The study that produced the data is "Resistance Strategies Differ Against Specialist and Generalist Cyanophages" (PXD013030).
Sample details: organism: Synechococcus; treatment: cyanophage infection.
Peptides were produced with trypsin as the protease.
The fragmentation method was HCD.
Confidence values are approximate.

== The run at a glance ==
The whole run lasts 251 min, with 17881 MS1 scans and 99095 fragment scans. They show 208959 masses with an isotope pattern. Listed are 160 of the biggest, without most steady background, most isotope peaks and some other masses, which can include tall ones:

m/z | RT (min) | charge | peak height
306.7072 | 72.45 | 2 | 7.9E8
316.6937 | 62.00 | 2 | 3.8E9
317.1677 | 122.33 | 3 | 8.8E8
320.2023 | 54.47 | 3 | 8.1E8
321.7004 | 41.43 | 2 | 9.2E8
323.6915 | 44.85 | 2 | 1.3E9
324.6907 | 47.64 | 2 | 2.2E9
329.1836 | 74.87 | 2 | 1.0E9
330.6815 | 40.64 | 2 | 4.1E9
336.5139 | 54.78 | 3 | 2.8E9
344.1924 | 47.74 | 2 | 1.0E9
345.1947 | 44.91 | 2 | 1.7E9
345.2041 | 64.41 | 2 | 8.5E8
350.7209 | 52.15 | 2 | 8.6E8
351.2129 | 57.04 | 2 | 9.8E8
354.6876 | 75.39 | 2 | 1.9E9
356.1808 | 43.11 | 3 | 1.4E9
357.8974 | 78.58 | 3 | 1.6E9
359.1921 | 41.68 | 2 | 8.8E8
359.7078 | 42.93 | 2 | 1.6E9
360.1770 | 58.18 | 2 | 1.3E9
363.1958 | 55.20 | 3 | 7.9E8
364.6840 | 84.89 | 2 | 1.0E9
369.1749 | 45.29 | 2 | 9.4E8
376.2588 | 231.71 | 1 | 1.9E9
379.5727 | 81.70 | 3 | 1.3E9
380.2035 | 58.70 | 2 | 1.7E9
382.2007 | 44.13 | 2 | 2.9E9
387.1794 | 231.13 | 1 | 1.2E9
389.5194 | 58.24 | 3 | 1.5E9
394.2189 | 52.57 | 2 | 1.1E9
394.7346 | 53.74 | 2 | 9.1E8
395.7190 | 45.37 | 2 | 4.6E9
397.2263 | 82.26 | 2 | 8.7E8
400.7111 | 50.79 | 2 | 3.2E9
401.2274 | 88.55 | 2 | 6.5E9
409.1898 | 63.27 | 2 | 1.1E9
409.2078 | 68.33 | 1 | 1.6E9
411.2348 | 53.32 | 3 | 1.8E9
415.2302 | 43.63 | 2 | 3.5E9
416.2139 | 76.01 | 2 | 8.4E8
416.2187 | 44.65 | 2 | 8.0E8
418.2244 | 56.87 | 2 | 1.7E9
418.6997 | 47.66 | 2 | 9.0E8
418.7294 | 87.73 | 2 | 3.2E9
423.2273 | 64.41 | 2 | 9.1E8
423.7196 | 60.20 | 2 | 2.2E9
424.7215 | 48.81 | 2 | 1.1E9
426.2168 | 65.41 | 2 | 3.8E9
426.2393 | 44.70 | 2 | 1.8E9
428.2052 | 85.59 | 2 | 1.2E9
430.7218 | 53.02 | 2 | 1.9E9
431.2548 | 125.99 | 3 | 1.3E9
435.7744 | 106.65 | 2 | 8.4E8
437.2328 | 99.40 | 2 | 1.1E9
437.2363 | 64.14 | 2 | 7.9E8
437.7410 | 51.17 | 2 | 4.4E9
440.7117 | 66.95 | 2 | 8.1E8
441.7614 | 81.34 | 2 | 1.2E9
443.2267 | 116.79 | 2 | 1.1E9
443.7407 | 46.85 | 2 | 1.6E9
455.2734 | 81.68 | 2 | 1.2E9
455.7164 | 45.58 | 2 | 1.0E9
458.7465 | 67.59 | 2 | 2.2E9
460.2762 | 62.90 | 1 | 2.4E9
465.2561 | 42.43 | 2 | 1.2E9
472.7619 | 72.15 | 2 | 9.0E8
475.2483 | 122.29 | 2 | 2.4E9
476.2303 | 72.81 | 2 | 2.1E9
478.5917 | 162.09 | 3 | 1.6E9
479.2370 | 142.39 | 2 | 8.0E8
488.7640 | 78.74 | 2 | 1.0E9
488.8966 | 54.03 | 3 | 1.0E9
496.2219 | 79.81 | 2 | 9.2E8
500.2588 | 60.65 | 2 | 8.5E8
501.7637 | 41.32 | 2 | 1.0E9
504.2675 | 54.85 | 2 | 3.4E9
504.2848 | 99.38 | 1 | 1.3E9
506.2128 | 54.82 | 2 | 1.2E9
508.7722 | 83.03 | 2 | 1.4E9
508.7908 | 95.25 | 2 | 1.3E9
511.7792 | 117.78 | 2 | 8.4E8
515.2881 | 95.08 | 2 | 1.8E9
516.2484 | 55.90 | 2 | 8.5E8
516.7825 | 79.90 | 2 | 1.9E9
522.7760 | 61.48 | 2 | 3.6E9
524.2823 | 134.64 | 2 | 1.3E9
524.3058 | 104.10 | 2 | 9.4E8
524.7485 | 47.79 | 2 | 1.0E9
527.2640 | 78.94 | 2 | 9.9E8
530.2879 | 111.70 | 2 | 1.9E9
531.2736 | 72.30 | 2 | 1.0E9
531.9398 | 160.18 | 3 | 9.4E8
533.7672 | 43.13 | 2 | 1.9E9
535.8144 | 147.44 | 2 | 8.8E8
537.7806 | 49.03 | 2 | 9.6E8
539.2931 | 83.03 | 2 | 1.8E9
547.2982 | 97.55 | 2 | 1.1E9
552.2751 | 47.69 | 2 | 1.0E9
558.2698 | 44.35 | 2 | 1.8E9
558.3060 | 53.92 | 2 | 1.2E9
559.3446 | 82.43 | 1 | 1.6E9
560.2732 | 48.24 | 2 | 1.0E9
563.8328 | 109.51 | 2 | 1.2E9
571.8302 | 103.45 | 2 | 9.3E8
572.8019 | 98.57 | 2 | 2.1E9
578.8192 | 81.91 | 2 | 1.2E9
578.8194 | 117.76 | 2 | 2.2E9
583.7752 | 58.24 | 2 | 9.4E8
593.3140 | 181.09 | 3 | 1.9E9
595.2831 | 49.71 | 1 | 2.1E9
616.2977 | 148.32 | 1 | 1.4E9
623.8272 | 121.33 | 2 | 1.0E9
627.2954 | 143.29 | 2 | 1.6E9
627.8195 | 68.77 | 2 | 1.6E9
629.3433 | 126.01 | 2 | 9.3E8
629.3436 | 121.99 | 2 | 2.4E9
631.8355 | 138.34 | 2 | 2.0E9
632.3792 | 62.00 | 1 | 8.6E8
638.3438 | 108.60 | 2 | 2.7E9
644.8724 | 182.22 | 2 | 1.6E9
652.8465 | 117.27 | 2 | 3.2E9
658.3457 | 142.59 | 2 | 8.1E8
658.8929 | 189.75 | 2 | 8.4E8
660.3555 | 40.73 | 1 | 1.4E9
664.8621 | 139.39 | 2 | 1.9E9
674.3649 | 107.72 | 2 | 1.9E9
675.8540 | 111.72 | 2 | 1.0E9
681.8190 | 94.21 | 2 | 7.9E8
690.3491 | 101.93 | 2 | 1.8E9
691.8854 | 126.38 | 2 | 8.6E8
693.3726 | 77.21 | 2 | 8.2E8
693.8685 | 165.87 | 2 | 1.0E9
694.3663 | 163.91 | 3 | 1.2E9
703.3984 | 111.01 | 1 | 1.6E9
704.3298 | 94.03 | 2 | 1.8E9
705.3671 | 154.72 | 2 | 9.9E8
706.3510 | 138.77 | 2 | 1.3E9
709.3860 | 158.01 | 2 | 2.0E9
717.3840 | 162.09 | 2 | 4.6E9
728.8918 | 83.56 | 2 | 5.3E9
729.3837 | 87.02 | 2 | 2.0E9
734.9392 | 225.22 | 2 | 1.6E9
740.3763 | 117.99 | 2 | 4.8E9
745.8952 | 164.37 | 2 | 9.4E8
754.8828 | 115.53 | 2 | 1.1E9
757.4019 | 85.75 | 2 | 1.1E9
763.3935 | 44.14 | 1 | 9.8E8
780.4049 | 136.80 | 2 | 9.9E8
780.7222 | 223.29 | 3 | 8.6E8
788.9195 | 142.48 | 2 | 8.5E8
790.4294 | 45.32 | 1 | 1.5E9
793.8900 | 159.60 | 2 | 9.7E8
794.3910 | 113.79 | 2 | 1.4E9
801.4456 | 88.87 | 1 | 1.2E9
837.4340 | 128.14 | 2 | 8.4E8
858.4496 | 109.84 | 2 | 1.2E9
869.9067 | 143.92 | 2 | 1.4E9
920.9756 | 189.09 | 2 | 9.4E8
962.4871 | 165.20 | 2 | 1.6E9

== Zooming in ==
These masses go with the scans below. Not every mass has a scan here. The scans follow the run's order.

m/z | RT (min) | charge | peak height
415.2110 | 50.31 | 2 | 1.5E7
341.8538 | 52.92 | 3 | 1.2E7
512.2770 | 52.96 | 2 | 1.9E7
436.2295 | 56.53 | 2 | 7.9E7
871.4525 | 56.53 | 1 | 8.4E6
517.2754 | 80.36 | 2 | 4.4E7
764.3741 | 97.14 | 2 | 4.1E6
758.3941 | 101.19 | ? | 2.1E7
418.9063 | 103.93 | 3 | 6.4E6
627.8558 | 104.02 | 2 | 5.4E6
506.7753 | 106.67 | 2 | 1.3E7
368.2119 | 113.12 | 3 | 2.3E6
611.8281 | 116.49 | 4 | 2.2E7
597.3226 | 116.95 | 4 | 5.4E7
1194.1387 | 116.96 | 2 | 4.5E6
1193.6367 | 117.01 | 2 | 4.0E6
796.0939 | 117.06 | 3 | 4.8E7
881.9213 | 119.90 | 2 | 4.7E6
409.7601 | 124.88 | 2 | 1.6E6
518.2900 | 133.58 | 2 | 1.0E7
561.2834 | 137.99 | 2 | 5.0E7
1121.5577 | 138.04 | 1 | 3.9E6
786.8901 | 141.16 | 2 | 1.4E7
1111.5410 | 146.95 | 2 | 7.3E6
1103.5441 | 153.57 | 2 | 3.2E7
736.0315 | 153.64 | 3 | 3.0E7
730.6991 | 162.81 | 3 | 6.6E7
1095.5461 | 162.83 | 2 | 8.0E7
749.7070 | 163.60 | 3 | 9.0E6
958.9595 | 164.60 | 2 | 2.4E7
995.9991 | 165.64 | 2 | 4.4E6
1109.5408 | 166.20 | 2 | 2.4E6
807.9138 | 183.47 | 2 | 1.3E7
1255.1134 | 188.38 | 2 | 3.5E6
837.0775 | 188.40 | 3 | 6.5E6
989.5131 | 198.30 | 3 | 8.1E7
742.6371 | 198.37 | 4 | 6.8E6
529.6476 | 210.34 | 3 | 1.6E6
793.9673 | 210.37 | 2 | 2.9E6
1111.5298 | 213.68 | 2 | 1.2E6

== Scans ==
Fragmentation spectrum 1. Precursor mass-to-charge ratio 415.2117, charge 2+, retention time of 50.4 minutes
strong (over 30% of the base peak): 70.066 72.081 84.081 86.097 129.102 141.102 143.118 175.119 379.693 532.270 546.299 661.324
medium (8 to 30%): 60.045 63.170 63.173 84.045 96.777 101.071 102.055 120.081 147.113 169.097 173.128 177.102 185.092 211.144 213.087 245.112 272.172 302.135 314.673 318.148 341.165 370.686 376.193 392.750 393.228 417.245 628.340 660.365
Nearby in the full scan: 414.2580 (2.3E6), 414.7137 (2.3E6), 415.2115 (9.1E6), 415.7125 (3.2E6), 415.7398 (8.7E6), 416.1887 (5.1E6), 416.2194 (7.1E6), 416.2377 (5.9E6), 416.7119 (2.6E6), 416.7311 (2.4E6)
Hits:
- APDGLNSR: 99%
Fragment matches:
86.097: L/I immonium
379.693: y(7)++
70.066: P immonium
141.102: a(2)
661.324: y(6)
175.119: y(1)
546.299: y(5)
169.097: b(2)
213.087: internal-PD
376.193: y(3)
185.092: internal-PD-CO
60.045: S immonium
370.686: y(7)-H2O++

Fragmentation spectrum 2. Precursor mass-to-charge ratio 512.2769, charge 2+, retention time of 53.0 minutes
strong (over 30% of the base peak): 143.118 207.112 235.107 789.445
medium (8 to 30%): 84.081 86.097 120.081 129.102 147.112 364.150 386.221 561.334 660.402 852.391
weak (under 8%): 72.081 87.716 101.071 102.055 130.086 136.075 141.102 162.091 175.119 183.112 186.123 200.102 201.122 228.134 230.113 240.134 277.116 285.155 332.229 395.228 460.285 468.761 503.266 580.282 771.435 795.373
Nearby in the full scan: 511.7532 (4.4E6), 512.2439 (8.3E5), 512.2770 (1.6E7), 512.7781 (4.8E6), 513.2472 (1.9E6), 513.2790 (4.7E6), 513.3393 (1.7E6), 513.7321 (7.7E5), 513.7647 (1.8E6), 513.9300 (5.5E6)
Hits:
- SFEVTQGKK: 99%
Fragment matches:
207.112: a(2)
789.445: y(7)
235.107: b(2)
660.402: y(6)
561.334: y(5)
364.150: b(3)
120.081: F immonium
129.102: y(1)-H2O
84.081: K-NH3 immonium
147.112: y(1)
386.221: y(7)-H2O++
771.435: y(7)-H2O
468.761: y(8)++
332.229: y(3)
130.086: y(1)-NH3
395.228: y(7)++
72.081: V immonium
101.071: Q immonium
503.266: parent-H2O++
230.113: internal-TQ
186.123: internal-GK
102.055: E immonium
277.116: internal-FE
460.285: y(4)
183.112: internal-VT-H2O
201.122: internal-VT

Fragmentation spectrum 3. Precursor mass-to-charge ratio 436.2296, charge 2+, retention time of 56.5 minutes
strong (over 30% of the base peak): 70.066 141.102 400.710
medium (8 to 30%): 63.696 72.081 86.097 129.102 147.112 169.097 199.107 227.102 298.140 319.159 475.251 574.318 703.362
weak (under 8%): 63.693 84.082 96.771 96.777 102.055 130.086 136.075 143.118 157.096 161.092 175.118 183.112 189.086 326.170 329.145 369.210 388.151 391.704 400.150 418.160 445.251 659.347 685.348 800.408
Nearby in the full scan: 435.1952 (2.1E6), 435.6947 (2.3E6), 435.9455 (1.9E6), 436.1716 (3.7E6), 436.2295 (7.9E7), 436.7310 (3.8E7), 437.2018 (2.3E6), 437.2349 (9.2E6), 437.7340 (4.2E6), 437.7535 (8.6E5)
Hits:
- APEVGVGDK: 99%
Fragment matches:
400.710: y(8)++
70.066: P immonium
141.102: a(2)
574.318: y(6)
703.362: y(7)
475.251: y(5)
129.102: y(1)-H2O
169.097: b(2)
227.102: internal-PE
199.107: internal-PE-CO
319.159: y(3)
147.112: y(1)
72.081: V immonium
298.140: b(3)
326.170: internal-PEV
685.348: y(7)-H2O
84.082: K-NH3 immonium
130.086: y(1)-NH3
800.408: y(8)
391.704: y(8)-H2O++
102.055: E immonium
329.145: internal-GVGD
157.096: internal-VG

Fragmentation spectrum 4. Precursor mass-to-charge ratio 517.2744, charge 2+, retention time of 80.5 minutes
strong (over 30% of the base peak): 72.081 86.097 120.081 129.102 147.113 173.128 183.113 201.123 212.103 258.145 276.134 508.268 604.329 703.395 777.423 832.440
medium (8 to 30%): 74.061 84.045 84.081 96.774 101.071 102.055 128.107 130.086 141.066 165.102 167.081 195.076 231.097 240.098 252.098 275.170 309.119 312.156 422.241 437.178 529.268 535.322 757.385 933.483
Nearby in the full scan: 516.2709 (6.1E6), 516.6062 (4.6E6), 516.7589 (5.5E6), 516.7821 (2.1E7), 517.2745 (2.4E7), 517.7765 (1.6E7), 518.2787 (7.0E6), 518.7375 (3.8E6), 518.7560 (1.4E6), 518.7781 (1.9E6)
Hits:
- (+57.02)-QAGGQLFQK: 65%
Fragment matches:
86.097: L/I immonium
120.081: F immonium
147.113: y(1)
777.423: y(7)
508.268: parent-H2O++
129.102: y(1)-H2O
258.145: y(2)-NH3
130.086: y(1)-NH3
422.241: y(3)
535.322: y(4)
101.071: Q immonium
275.170: y(2)
84.045: Q-NH3 immonium
240.098: b(2)-NH3
84.081: K-NH3 immonium

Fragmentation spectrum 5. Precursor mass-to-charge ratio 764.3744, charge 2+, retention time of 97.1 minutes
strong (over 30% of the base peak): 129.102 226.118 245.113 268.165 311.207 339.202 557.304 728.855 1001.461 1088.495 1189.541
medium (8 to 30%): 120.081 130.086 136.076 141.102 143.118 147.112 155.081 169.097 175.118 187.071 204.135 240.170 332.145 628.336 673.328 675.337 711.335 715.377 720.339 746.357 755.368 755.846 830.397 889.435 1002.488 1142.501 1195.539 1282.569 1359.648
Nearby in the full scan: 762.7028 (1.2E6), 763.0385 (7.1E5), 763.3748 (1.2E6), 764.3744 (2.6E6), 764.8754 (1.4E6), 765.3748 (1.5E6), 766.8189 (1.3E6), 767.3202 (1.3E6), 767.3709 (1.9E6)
Hits:
- APGITSGNDSAPLRGD: 99%
Fragment matches:
1189.541: y(12)
311.207: a(4)
728.855: y(15)++
1088.495: y(11)
557.304: y(5)
226.118: b(3)
339.202: b(4)
1001.461: y(10)
268.165: internal-PGI
715.377: y(7)
169.097: b(2)
1359.648: y(14)
141.102: a(2)
755.368: parent-H2O++
720.339: y(15)-NH3++
155.081: internal-PG
628.336: y(6)
830.397: y(8)

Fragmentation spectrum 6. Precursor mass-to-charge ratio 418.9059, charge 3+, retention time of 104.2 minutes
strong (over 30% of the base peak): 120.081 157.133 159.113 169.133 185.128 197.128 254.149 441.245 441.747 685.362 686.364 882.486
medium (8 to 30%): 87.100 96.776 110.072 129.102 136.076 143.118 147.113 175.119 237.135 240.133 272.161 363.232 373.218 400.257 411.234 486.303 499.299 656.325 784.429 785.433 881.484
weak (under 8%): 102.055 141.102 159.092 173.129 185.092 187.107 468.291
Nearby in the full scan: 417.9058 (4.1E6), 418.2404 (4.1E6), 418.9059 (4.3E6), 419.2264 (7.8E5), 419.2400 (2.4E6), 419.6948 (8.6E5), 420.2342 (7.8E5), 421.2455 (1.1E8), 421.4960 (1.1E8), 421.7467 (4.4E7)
Hits:
- DPVKDTILTPR: 90%
Fragment matches:
441.747: b(8)++
882.486: b(8)
486.303: y(4)
175.119: y(1)
373.218: y(3)
656.325: b(6)
468.291: y(4)-H2O
185.092: a(2)

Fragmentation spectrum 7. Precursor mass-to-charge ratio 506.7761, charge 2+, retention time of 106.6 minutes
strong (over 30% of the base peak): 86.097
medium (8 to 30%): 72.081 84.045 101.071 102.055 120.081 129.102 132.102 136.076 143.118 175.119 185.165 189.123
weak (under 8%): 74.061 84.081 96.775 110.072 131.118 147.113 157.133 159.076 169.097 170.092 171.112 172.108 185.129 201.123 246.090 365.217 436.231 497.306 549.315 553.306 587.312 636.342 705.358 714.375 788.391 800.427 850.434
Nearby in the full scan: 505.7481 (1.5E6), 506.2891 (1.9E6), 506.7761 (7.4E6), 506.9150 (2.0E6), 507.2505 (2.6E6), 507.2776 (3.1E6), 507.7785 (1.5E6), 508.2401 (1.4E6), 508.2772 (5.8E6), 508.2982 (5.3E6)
Hits:
- ALNHLSSTGL: 99%
Fragment matches:
86.097: L/I immonium
189.123: y(2)
132.102: y(1)
157.133: a(2)
74.061: T immonium
171.112: y(2)-H2O
636.342: b(6)
549.315: b(5)
436.231: b(4)
159.076: internal-TG
110.072: H immonium
185.129: b(2)
201.123: internal-LS
714.375: y(7)

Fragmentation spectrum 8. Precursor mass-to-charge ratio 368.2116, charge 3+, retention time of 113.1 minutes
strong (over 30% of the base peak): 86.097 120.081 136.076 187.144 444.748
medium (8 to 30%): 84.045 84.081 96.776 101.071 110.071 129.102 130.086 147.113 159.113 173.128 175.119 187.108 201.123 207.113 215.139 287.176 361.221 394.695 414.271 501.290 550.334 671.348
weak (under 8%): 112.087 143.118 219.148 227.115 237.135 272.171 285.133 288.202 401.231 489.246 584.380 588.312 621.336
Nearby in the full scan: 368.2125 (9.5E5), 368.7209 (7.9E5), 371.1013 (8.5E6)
Hits:
- TLSIDELRR: 99%
Fragment matches:
444.748: y(7)++
86.097: L/I immonium
187.144: a(2)
175.119: y(1)
173.128: internal-LS-CO
287.176: y(4)++
201.123: internal-LS
501.290: y(8)++
215.139: b(2)
84.045: E-H2O immonium
671.348: y(5)-NH3
401.231: y(6)++
112.087: R-NH3 immonium

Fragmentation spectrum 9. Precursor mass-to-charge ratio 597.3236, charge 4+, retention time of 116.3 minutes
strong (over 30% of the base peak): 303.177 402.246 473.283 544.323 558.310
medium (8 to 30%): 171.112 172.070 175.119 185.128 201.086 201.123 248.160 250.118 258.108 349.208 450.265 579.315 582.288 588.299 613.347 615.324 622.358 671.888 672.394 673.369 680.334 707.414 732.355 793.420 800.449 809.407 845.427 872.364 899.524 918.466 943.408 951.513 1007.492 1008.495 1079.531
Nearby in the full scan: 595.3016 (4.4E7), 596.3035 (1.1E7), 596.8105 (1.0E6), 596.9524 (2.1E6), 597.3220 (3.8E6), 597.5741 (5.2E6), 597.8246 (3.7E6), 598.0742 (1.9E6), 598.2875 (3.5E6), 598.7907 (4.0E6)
Hits:
- RVTINKDTTTIVAEGNEAAVGAR: 90%
Fragment matches:
473.283: y(5)
544.323: y(6)
303.177: y(3)
402.246: y(4)
800.449: b(15)++
258.108: internal-AEG
175.119: y(1)
622.358: b(11)++
672.394: b(12)++ iso1
671.888: b(12)++
673.369: y(7)
707.414: b(13)++
613.347: b(11)-H2O++

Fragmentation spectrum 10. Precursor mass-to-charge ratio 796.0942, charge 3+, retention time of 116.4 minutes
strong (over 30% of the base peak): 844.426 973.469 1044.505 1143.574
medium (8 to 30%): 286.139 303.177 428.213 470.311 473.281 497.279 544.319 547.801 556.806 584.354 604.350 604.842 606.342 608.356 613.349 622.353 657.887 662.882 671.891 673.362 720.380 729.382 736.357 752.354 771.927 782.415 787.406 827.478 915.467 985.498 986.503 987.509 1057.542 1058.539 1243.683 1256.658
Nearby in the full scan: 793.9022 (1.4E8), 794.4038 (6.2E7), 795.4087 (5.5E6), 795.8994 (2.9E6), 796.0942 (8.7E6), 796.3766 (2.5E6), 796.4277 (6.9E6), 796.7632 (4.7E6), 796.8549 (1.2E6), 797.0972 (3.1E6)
Same neutral mass as scan 9, at another charge and at about the same time. Shared peaks include that scan's b(11)++, b(12)++, y(3), y(5), y(6) and y(7).
Hits:
- RVTINKDTTTIVAEGNEAAVGAR: 99%
Fragment matches:
1044.505: y(11)
844.426: y(9)
1143.574: y(12)
973.469: y(10)
613.349: b(11)-H2O++
544.319: y(6)
622.353: b(11)++
787.406: y(8)
1057.542: y(21)-NH3++
303.177: y(3)
1256.658: y(13)
470.311: b(4)
584.354: b(5)
671.891: b(12)++
556.806: b(10)-H2O++
662.882: b(12)-H2O++
827.478: b(7)
473.281: y(5)
771.927: b(14)++
673.362: y(7)

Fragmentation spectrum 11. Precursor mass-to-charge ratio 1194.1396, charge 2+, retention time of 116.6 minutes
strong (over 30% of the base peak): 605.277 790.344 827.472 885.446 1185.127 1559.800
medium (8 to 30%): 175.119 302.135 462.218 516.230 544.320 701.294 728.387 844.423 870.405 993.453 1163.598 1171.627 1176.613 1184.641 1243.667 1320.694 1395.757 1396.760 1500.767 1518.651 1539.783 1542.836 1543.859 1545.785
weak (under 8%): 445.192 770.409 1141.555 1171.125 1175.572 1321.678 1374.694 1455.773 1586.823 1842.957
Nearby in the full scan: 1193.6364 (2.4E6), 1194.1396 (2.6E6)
Hits:
- RVTINKDTTTIVAEGNEAAVGAR isolated at M+1: 60%
Fragment matches:
1185.127: parent-NH3++
827.472: b(7)
1559.800: y(16)
1184.641: parent-H2O++
844.423: y(9)
1542.836: b(14)
175.119: y(1)
544.320: y(6)
1842.957: b(17)

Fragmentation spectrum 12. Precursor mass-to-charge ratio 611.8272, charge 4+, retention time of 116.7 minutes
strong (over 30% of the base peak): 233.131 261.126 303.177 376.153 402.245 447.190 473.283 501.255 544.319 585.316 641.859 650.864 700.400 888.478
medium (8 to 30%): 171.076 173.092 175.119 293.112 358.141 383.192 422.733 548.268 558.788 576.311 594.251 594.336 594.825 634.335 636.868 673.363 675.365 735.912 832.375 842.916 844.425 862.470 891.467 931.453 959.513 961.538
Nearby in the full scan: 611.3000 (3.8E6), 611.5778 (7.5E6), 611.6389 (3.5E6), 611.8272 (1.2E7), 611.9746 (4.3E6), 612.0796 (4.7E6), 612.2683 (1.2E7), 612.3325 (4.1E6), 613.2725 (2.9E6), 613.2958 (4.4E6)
Hits:
- RVTINK(+58.01)DTTTIVAEGNEAAVGAR: 35%
Fragment matches:
544.319: y(6)
473.283: y(5)
303.177: y(3)
402.245: y(4)
844.425: y(9)
673.363: y(7)
175.119: y(1)

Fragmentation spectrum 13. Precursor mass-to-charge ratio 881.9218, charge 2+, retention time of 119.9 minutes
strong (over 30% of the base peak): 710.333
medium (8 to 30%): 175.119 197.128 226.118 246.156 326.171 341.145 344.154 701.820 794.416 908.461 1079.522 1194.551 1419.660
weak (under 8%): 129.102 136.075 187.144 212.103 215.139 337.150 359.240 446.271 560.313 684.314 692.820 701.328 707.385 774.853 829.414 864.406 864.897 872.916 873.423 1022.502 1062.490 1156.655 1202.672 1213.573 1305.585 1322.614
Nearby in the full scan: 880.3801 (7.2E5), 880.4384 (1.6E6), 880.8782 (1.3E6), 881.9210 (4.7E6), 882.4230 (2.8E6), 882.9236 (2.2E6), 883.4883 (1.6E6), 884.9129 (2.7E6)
Hits:
- LTEPQDGNNSFNSLAR: 99%
Fragment matches:
710.333: y(13)++
1419.660: y(13)
1194.551: y(11)
1079.522: y(10)
197.128: b(2)-H2O
701.820: y(13)-NH3++
175.119: y(1)
226.118: internal-PQ
341.145: internal-PQD
326.171: b(3)-H2O
794.416: y(7)
908.461: y(8)
246.156: y(2)
873.423: parent-H2O++ iso1
560.313: y(5)
707.385: y(6)
872.916: parent-H2O++
446.271: y(4)
215.139: b(2)
701.328: y(13)-H2O++
1322.614: y(12)
1022.502: y(9)
187.144: a(2)
359.240: y(3)
684.314: b(6)
774.853: y(14)++
1305.585: y(12)-NH3
1062.490: y(10)-NH3

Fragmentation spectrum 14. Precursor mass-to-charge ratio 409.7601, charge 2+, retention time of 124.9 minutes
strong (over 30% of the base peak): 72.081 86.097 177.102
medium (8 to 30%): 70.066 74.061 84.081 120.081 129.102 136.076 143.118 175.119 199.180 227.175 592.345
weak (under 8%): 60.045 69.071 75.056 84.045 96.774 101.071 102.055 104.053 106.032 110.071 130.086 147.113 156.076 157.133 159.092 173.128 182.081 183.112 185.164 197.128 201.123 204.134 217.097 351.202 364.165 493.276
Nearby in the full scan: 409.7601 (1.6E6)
Hits:
- ILVAAFGK: 80%
Fragment matches:
86.097: L/I immonium
72.081: V immonium
120.081: F immonium
199.180: a(2)
129.102: y(1)-H2O
84.081: K-NH3 immonium
592.345: y(6)
227.175: b(2)
147.113: y(1)
130.086: y(1)-NH3
493.276: y(5)
351.202: y(3)
204.134: y(2)

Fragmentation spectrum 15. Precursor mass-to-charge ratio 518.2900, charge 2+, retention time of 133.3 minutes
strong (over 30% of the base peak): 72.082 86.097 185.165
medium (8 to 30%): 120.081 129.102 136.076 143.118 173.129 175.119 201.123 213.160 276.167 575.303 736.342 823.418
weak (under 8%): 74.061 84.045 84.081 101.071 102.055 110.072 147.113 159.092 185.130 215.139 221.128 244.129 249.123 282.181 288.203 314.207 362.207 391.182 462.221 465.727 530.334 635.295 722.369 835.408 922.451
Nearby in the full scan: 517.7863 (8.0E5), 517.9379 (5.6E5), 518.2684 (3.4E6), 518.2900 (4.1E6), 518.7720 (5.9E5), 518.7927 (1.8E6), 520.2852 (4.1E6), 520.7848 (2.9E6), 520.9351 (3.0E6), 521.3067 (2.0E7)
Hits:
- TVLFIDEAK: 98%
Fragment matches:
86.097: L/I immonium
185.165: internal-VL-CO
72.082: V immonium
120.081: F immonium
129.102: y(1)-H2O
213.160: internal-VL
201.123: b(2)
173.129: a(2)
575.303: y(5)
462.221: y(4)
84.045: E-H2O immonium
74.061: a(1)
84.081: K-NH3 immonium
147.113: y(1)
102.055: E immonium
722.369: y(6)
314.207: b(3)

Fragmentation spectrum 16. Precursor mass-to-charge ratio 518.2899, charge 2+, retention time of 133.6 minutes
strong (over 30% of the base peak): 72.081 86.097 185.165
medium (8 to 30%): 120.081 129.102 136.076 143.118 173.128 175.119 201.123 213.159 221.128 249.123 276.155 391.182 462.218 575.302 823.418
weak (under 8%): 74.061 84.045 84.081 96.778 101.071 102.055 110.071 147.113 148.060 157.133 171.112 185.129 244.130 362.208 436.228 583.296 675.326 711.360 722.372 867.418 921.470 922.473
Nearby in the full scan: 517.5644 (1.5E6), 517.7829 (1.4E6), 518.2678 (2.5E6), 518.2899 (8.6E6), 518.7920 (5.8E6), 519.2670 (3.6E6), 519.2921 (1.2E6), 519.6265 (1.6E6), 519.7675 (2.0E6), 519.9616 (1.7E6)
Same precursor as scan 15 and at about the same time. The peaks in common include scan 15's b(2), y(1), y(4), y(5) and y(6).
Hits:
- TVLFIDEAK: 99%
Fragment matches:
86.097: L/I immonium
185.165: internal-VL-CO
72.081: V immonium
213.159: internal-VL
120.081: F immonium
129.102: y(1)-H2O
575.302: y(5)
462.218: y(4)
173.128: a(2)
201.123: b(2)
84.045: E-H2O immonium
84.081: K-NH3 immonium
147.113: y(1)
102.055: E immonium
722.372: y(6)
74.061: a(1)

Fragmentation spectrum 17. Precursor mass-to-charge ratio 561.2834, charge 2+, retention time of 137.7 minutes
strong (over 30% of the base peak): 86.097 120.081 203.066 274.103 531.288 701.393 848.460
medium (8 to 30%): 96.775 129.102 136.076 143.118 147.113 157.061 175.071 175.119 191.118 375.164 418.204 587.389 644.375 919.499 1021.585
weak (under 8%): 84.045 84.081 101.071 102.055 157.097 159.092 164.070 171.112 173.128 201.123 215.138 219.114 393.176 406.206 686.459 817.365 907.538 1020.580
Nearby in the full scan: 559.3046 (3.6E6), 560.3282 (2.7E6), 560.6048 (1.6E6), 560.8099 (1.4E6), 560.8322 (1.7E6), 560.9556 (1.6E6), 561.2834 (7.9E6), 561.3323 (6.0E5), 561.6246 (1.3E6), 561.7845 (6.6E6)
Hits:
- SDAFGLINER: 99%
Fragment matches:
701.393: y(6)
86.097: L/I immonium
203.066: b(2)
274.103: b(3)
120.081: F immonium
848.460: y(7)
531.288: y(4)
418.204: y(3)
175.119: y(1)
191.118: internal-AF-CO
644.375: y(5)
919.499: y(8)
175.071: a(2)
143.118: internal-GL-CO
219.114: internal-AF
84.045: E-H2O immonium
171.112: internal-GL
102.055: E immonium

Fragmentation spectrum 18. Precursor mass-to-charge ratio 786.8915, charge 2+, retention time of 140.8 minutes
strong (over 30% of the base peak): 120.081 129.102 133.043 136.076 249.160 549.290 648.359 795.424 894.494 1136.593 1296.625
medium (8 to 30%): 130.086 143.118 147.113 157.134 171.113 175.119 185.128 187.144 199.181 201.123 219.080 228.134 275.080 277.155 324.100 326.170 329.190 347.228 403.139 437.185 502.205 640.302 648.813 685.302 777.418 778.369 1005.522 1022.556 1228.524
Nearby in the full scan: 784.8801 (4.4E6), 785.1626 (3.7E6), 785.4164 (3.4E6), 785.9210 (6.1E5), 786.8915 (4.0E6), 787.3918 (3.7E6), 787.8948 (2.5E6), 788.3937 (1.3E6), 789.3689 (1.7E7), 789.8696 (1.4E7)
Hits:
- LYC(+57.02)NQVFVSDSIK: 99%
Fragment matches:
795.424: y(7)
136.076: Y immonium
249.160: a(2)
129.102: y(1)-H2O
894.494: y(8)
1296.625: y(11)
549.290: y(5)
1136.593: y(10)
120.081: F immonium
648.359: y(6)
133.043: C(cam) immonium
277.155: b(2)
147.113: y(1)
403.139: internal-C(+57.02)NQ
1022.556: y(9)
437.185: b(3)
275.080: internal-C(+57.02)N
347.228: y(3)
648.813: y(11)++
130.086: y(1)-NH3
502.205: internal-C(+57.02)NQV
201.123: internal-SI
777.418: y(7)-H2O
228.134: internal-QV
1005.522: y(9)-NH3
640.302: y(11)-NH3++
324.100: internal-YC(+57.02)

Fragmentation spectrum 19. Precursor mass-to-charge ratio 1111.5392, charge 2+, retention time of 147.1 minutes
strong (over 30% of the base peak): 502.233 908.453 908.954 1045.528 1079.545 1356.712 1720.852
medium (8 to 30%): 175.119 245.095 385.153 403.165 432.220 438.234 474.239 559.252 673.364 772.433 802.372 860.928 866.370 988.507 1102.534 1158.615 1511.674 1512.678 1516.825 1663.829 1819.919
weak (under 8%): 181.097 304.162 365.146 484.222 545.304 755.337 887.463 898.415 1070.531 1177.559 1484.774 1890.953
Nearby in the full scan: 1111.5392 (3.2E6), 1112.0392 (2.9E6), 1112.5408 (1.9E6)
Hits: none found

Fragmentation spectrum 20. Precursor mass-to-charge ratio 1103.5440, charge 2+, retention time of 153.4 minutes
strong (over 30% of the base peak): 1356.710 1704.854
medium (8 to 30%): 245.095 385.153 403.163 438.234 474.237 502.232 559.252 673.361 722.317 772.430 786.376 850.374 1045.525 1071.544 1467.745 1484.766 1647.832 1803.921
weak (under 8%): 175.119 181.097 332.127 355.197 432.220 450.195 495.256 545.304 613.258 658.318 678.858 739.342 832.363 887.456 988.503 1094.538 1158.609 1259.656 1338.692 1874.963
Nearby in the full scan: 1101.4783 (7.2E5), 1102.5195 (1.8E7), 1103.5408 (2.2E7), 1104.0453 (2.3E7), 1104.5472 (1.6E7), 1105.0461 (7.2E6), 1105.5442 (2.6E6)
Hits:
- M(+15.99)PSAVGYQPTLGTDVGALQER: 99%
Fragment matches:
1356.710: y(13)
1704.854: y(16)
502.232: b(5)
1045.525: y(10)
850.374: b(8)
1071.544: parent-CH4SO++
1484.766: y(14)
403.163: b(4)
786.376: b(8)-CH4SO
772.430: y(7)
673.361: y(6)
245.095: b(2)
722.317: b(7)
1803.921: y(17)
1647.832: y(15)
385.153: b(4)-H2O
474.237: a(5)
1467.745: y(14)-NH3
438.234: b(5)-CH4SO
559.252: b(6)
1158.609: y(11)
1094.538: parent-H2O++
658.318: b(7)-CH4SO
175.119: y(1)
432.220: y(3)
887.456: y(8)
545.304: y(4)
1259.656: y(12)
988.503: y(9)
181.097: b(2)-CH4SO
332.127: b(3)
1874.963: y(18)
832.363: b(8)-H2O
495.256: b(6)-CH4SO
678.858: y(13)++
1338.692: y(13)-H2O
355.197: internal-PSAV

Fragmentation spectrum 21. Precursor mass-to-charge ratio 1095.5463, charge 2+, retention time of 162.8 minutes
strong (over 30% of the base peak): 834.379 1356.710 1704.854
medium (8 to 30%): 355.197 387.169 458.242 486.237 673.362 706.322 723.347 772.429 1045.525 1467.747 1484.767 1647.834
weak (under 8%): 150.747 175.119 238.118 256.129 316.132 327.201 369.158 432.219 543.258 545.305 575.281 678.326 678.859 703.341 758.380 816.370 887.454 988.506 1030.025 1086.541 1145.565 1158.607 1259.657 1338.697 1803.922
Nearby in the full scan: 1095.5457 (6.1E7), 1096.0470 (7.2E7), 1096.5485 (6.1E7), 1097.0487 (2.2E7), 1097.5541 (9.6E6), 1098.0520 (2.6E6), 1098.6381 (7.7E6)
Compared with scan 20, this peptide measures about 16.00 Da lighter. The peaks in common include scan 20's y(11), y(12), y(13), y(13)++, y(14), y(15), y(16) and y(17). Moved by the same mass: that scan's b(3) to 316.132, b(4) to 387.169, b(5) to 486.237, b(6) to 543.258, b(7) to 706.322.
Hits:
- MPSAVGYQPTLGTDVGALQER: 99%
Fragment matches:
1356.710: y(13)
1704.854: y(16)
834.379: b(8)
1045.525: y(10)
486.237: b(5)
1484.767: y(14)
772.429: y(7)
387.169: b(4)
355.197: internal-PSAV
458.242: a(5)
706.322: b(7)
673.362: y(6)
1467.747: y(14)-NH3
1647.834: y(15)
543.258: b(6)
1803.922: y(17)
1158.607: y(11)
369.158: b(4)-H2O
678.326: a(7)
816.370: b(8)-H2O
575.281: internal-PSAVGY
256.129: internal-PSA
1086.541: parent-H2O++
432.219: y(3)
1030.025: y(20)++
887.454: y(8)
1259.657: y(12)
988.506: y(9)
316.132: b(3)
545.305: y(4)
1145.565: b(11)
175.119: y(1)
238.118: internal-PSA-H2O
1338.697: y(13)-H2O
678.859: y(13)++

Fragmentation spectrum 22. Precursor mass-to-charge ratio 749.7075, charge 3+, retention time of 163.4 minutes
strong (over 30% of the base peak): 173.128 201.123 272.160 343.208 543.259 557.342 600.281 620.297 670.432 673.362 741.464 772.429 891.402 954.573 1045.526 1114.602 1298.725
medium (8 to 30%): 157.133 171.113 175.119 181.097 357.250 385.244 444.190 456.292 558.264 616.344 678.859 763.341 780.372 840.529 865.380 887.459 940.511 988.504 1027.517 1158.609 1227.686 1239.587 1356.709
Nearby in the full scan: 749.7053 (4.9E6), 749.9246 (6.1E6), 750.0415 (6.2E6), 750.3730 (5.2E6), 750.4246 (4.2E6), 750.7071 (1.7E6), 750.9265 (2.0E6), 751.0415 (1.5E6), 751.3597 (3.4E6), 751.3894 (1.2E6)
Relative to scan 21, the neutral mass is about 57.02 Da heavier. Recurring here: that scan's y(6), y(7), y(8), y(9), y(10), y(11), y(13) and y(13)++. Shifted by that mass: scan 21's b(4) to 444.190, b(5) to 543.259, b(6) to 600.281, b(7) to 763.341, b(8) to 891.402.
Hits:
- (+57.02)-MPSAVGYQPTLGTDVGALQER: 55%
- M(+57.02)PSAVGYQPTLGTDVGALQER: 10%
Fragment matches under the best match:
272.160: internal-TLG
1045.526: y(10)
673.362: y(6)
891.402: b(8)
600.281: b(6)
543.259: b(5)
772.429: y(7)
175.119: y(1)
763.341: b(7)
1158.609: y(11)
887.459: y(8)
444.190: b(4)
988.504: y(9)
1356.709: y(13)
1027.517: y(10)-H2O
678.859: y(13)++
616.344: y(5)

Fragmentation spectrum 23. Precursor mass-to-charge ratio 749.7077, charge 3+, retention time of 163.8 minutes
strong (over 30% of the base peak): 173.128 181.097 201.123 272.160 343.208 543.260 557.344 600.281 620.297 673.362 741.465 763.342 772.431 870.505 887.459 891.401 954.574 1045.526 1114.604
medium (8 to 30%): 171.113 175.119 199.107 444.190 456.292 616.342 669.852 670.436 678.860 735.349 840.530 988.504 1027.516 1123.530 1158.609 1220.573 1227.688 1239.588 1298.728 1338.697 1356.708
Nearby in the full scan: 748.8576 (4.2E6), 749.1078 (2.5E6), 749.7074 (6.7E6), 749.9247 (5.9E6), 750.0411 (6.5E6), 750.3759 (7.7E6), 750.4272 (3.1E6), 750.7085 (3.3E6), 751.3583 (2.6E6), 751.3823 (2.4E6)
Relative to scan 21, the neutral mass is about 57.02 Da heavier. Recurring here: scan 21's y(6), y(7), y(8), y(9), y(10), y(11), y(13) and y(13)++. Moved by the same mass: that scan's b(4) to 444.190, b(5) to 543.260, b(6) to 600.281, b(7) to 763.342, b(8) to 891.401.
Hits:
- (+57.02)-MPSAVGYQPTLGTDVGALQER: 55%
- M(+57.02)PSAVGYQPTLGTDVGALQER: 10%
Fragment matches under the best match:
1045.526: y(10)
673.362: y(6)
891.401: b(8)
272.160: internal-TLG
600.281: b(6)
543.260: b(5)
772.431: y(7)
181.097: internal-PT-H2O
887.459: y(8)
763.342: b(7)
988.504: y(9)
1158.609: y(11)
1356.708: y(13)
175.119: y(1)
444.190: b(4)
199.107: internal-PT
1338.697: y(13)-H2O
1027.516: y(10)-H2O
171.113: internal-AV
735.349: a(7)
678.860: y(13)++
669.852: y(13)-H2O++
616.342: y(5)

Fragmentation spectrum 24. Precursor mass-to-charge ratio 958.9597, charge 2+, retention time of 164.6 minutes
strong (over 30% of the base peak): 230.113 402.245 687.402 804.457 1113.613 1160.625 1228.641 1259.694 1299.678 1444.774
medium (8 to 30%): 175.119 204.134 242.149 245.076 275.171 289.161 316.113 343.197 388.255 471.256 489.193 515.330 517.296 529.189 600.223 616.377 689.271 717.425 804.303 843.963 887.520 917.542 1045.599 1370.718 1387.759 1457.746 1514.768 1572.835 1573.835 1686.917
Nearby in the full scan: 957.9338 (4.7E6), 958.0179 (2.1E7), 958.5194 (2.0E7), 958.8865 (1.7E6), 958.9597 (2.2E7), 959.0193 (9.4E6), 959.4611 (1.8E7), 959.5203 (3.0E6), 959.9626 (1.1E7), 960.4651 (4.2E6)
Hits:
- DEASGSAADPESIGIELAGK: 99%
Fragment matches:
1113.613: y(11)
1228.641: y(12)
1299.678: y(13)
687.402: y(7)
245.076: b(2)
1370.718: y(14)
316.113: b(3)
517.296: y(5)
600.223: b(7)-H2O
275.171: y(3)
1514.768: y(16)
204.134: y(2)
242.149: internal-LAG
887.520: y(9)
804.303: b(9)
388.255: y(4)
689.271: b(8)
1457.746: y(15)
529.189: b(6)-H2O
Looks chimeric with: TQLQGQVDQLSTTIINR (2+, m/z 958.02): y(1) 175.119, b(2) 230.113, y(2) 289.161, b(3) 343.197, y(3) 402.245, b(4) 471.256, y(4) 515.330, y(5) 616.377, y(6) 717.425, y(7) 804.457, y(8) 917.542, y(9) 1045.599, y(10) 1160.625, y(11) 1259.694, y(12) 1387.759, y(13) 1444.774, y(14) 1572.835

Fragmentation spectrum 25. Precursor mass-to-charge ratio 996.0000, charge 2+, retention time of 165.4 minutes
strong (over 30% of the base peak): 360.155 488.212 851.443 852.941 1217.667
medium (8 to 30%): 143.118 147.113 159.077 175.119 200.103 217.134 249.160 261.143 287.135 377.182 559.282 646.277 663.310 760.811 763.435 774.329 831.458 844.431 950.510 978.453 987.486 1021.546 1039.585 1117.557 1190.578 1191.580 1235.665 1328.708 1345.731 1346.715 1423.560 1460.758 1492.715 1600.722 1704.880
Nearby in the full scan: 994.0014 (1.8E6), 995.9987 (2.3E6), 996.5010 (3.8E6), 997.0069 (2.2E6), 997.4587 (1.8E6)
Hits:
- TGQPFDQPVAVGYSHFLK: 99%
Fragment matches:
1217.667: y(11)
852.941: y(15)++
851.443: y(7)
488.212: internal-QPFD
360.155: internal-PFD
1704.880: y(15)
1021.546: y(9)
287.135: b(3)
950.510: y(8)
1460.758: y(13)
987.486: parent-NH3++
1328.708: y(12)-NH3
1345.731: y(12)
147.113: y(1)
159.077: b(2)
646.277: b(6)
844.431: y(15)-NH3++

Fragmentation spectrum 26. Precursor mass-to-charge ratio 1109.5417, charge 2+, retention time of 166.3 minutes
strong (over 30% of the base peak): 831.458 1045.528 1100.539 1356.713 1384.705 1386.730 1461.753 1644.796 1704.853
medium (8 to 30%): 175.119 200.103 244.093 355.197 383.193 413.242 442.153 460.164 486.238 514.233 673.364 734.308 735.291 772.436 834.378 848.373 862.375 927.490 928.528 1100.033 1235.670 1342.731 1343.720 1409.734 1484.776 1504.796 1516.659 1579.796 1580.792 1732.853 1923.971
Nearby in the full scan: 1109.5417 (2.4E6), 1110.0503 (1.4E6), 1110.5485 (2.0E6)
Hits:
- MPS(+27.99)AVGYQPTLGTDVGALQER: 35%
Fragment matches:
1356.713: y(13)
1704.853: y(16)
1100.539: parent-H2O++
1045.528: y(10)
862.375: b(8)
486.238: a(5)
175.119: y(1)
834.378: a(8)
1484.776: y(14)
772.436: y(7)
514.233: b(5)
673.364: y(6)
383.193: internal-PS(+27.99)AV

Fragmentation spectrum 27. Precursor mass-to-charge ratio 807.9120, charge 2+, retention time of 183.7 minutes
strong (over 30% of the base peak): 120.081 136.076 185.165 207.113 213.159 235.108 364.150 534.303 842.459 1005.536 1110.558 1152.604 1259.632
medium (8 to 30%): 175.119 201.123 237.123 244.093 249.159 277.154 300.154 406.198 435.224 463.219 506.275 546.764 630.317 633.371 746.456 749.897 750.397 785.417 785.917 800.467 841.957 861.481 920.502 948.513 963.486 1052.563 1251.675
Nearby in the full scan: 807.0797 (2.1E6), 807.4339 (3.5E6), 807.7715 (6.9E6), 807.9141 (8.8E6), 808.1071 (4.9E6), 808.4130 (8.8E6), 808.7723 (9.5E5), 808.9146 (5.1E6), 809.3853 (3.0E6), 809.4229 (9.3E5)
Hits:
- YAEVFGSDIVPYVR: 99%
Fragment matches:
1152.604: y(10)
534.303: y(4)
364.150: b(3)
1005.536: y(9)
235.108: b(2)
136.076: Y immonium
185.165: internal-IV-CO
207.113: a(2)
213.159: internal-IV
120.081: F immonium
633.371: y(5)
948.513: y(8)
746.456: y(6)
175.119: y(1)
463.219: b(4)
1251.675: y(11)
861.481: y(7)
435.224: a(4)
300.154: internal-AEV

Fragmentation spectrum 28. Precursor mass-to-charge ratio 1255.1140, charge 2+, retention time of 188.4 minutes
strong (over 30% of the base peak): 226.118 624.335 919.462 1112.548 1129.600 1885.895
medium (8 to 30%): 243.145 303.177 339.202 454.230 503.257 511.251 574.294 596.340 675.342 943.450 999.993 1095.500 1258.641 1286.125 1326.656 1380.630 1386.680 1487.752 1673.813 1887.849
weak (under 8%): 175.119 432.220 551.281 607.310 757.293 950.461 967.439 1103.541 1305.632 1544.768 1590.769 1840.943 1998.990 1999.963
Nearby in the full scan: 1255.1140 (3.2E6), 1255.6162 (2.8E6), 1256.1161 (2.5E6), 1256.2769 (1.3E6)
Hits:
- DGLPQLPDGETQEPLPFTAAEQR: 99%
Fragment matches:
1885.895: y(17)
1112.548: y(20)++
919.462: y(8)
1129.600: y(10)
624.335: b(6)
226.118: internal-PQ
339.202: internal-LPQ
943.450: y(17)++
1487.752: y(13)
1673.813: y(15)
596.340: a(6)
1258.641: y(11)
511.251: b(5)
675.342: y(6)
999.993: y(18)++
503.257: y(4)
303.177: y(2)
574.294: y(5)
454.230: internal-QLPD
1380.630: b(13)
1998.990: y(18)
551.281: internal-PQLPD
175.119: y(1)
1103.541: y(20)-H2O++
1590.769: b(15)
607.310: b(6)-NH3
432.220: y(3)

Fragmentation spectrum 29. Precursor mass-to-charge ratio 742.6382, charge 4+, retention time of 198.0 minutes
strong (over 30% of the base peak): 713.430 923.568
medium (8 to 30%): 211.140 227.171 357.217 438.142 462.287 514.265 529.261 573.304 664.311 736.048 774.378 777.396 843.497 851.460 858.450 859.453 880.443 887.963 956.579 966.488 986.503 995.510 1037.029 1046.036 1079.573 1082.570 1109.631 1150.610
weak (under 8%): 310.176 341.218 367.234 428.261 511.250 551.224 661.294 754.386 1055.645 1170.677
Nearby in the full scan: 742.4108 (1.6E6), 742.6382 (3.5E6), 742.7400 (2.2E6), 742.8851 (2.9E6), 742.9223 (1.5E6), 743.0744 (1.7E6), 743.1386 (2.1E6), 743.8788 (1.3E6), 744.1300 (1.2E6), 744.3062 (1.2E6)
Hits:
- LINYC(+57.02)LVTGGTGPLDELAIN(+0.98)GQKEVYK isolated at M+1: 90%
Fragment matches:
966.488: y(8)
859.453: y(15)++
1046.036: y(20)++
995.510: y(19)++
887.963: y(16)++
664.311: b(5)
851.460: y(7)
777.396: b(6)
1037.029: y(20)-H2O++
1079.573: y(9)
1150.610: y(10)
573.304: y(15)+++
986.503: y(19)-H2O++
858.450: b(7)-H2O
438.142: internal-NYC(+57.02)
754.386: y(13)++
551.224: internal-INYC(+57.02)
341.218: b(3)
310.176: y(2)

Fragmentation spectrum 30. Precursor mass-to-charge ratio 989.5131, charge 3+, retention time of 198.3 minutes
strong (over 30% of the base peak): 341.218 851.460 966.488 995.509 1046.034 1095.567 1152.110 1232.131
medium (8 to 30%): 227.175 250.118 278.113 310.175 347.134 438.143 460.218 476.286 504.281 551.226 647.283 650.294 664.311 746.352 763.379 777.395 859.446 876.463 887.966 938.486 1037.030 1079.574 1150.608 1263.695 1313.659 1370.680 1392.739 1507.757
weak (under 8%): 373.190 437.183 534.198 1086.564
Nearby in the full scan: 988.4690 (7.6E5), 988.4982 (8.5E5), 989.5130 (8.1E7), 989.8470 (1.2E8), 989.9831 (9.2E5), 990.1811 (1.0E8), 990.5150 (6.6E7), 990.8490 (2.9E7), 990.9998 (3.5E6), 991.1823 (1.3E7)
Hits:
- LINYC(+57.02)LVTGGTGPLDELAIN(+0.98)GQKEVYK: 99%
Fragment matches:
1046.034: y(20)++
966.488: y(8)
995.509: y(19)++
1095.567: y(21)++
341.218: b(3)
851.460: y(7)
1232.131: y(23)++
1152.110: y(22)++
1079.574: y(9)
1150.608: y(10)
227.175: b(2)
551.226: internal-INYC(+57.02)
664.311: b(5)
438.143: internal-NYC(+57.02)
887.966: y(16)++
250.118: internal-NY-CO
310.175: y(2)
859.446: y(15)++
476.286: a(4)
1313.659: y(24)++
504.281: b(4)
1392.739: y(12)
1370.680: y(25)++
876.463: b(7)
777.395: b(6)
938.486: y(17)++
1037.030: y(20)-H2O++
647.283: b(5)-NH3
278.113: internal-NY
1507.757: y(13)
1263.695: y(11)
437.183: internal-YC(+57.02)L
373.190: internal-C(+57.02)LV
1086.564: y(21)-H2O++

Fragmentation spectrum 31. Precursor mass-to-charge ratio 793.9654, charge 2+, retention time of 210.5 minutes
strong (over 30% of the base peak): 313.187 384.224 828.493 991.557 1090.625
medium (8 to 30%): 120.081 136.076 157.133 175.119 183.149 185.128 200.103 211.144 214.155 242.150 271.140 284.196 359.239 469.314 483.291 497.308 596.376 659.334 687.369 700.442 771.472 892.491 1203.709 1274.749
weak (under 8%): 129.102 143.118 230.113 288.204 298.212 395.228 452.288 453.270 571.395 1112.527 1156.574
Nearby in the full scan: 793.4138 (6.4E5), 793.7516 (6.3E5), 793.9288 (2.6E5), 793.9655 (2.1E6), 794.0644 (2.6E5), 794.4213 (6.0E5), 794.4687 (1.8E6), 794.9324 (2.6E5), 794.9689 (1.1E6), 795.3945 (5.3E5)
Hits:
- LAQALVYGAEVLAIR: 99%
Fragment matches:
991.557: y(9)
1090.625: y(10)
828.493: y(8)
313.187: b(3)
384.224: b(4)
1203.709: y(11)
497.308: b(5)
1274.749: y(12)
175.119: y(1)
185.128: b(2)
200.103: internal-AQ
469.314: a(5)
771.472: y(7)
284.196: internal-ALV
596.376: b(6)
271.140: internal-AQA
136.076: Y immonium
359.239: y(3)
157.133: a(2)
571.395: y(5)
298.212: internal-LAI
288.204: y(2)

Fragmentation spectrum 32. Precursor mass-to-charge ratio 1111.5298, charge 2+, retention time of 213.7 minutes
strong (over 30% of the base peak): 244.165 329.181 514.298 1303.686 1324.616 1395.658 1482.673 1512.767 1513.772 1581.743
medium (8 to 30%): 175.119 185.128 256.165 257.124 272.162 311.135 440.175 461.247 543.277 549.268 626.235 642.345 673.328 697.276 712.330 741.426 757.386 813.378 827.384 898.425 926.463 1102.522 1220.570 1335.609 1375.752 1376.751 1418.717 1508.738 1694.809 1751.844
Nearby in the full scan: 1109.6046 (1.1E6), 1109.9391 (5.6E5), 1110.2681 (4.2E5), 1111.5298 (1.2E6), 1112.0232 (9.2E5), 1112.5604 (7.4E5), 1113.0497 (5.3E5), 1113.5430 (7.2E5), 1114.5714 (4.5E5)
Hits:
- QGAAEADALAPWDITYWSEK: 90%
Fragment matches:
1324.616: y(10)
1395.658: y(11)
1102.522: parent-H2O++
1694.809: y(14)
697.276: b(8)-NH3
1508.738: y(12)
813.378: y(6)
440.175: b(5)-NH3
898.425: b(10)
827.384: b(9)
256.165: internal-ALA
311.135: b(4)-NH3
626.235: b(7)-NH3
257.124: b(3)
926.463: y(7)
712.330: y(5)
549.268: y(4)
Looks chimeric with: VVDTGGLVFDDDSEFLPEIR (2+, m/z 1112.05): y(1) 175.119, y(4) 514.298, b(7) 642.345, y(11) 1335.609, y(12) 1482.673, y(13) 1581.743, y(15) 1751.844

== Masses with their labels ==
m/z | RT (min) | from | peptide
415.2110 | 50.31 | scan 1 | APDGLNSR
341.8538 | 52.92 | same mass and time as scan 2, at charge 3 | SFEVTQGKK
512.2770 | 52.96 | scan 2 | SFEVTQGKK
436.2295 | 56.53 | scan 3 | APEVGVGDK
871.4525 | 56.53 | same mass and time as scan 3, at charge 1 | APEVGVGDK
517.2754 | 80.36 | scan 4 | (+57.02)-QAGGQLFQK (uncertain)
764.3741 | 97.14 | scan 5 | APGITSGNDSAPLRGD
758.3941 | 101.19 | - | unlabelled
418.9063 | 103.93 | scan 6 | DPVKDTILTPR
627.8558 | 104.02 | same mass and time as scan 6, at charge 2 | DPVKDTILTPR
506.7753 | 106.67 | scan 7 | ALNHLSSTGL
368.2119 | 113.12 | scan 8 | TLSIDELRR
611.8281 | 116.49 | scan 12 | RVTINK(+58.01)DTTTIVAEGNEAAVGAR (only a guess)
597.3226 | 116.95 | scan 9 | RVTINKDTTTIVAEGNEAAVGAR
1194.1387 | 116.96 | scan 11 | RVTINKDTTTIVAEGNEAAVGAR isolated at M+1 (uncertain)
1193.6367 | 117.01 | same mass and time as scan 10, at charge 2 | RVTINKDTTTIVAEGNEAAVGAR
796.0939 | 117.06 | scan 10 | RVTINKDTTTIVAEGNEAAVGAR
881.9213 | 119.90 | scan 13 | LTEPQDGNNSFNSLAR
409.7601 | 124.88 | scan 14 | ILVAAFGK (uncertain)
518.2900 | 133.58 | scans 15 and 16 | TVLFIDEAK
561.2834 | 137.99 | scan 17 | SDAFGLINER
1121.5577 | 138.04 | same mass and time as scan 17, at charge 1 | SDAFGLINER
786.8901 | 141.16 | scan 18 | LYC(+57.02)NQVFVSDSIK
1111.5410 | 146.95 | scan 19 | unlabelled
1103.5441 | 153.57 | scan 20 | M(+15.99)PSAVGYQPTLGTDVGALQER
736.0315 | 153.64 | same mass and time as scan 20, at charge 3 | M(+15.99)PSAVGYQPTLGTDVGALQER
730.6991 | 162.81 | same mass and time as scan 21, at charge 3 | MPSAVGYQPTLGTDVGALQER
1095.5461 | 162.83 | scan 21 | MPSAVGYQPTLGTDVGALQER
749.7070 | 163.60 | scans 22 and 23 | (+57.02)-MPSAVGYQPTLGTDVGALQER (uncertain)
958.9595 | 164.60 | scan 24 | DEASGSAADPESIGIELAGK
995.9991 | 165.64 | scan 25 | TGQPFDQPVAVGYSHFLK
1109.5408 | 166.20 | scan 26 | MPS(+27.99)AVGYQPTLGTDVGALQER (only a guess)
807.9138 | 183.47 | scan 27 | YAEVFGSDIVPYVR
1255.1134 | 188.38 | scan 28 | DGLPQLPDGETQEPLPFTAAEQR
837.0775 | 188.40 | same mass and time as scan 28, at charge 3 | DGLPQLPDGETQEPLPFTAAEQR
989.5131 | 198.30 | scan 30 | LINYC(+57.02)LVTGGTGPLDELAIN(+0.98)GQKEVYK
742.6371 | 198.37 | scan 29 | LINYC(+57.02)LVTGGTGPLDELAIN(+0.98)GQKEVYK isolated at M+1
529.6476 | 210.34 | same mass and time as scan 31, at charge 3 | LAQALVYGAEVLAIR
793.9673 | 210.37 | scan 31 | LAQALVYGAEVLAIR
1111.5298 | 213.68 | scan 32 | QGAAEADALAPWDITYWSEK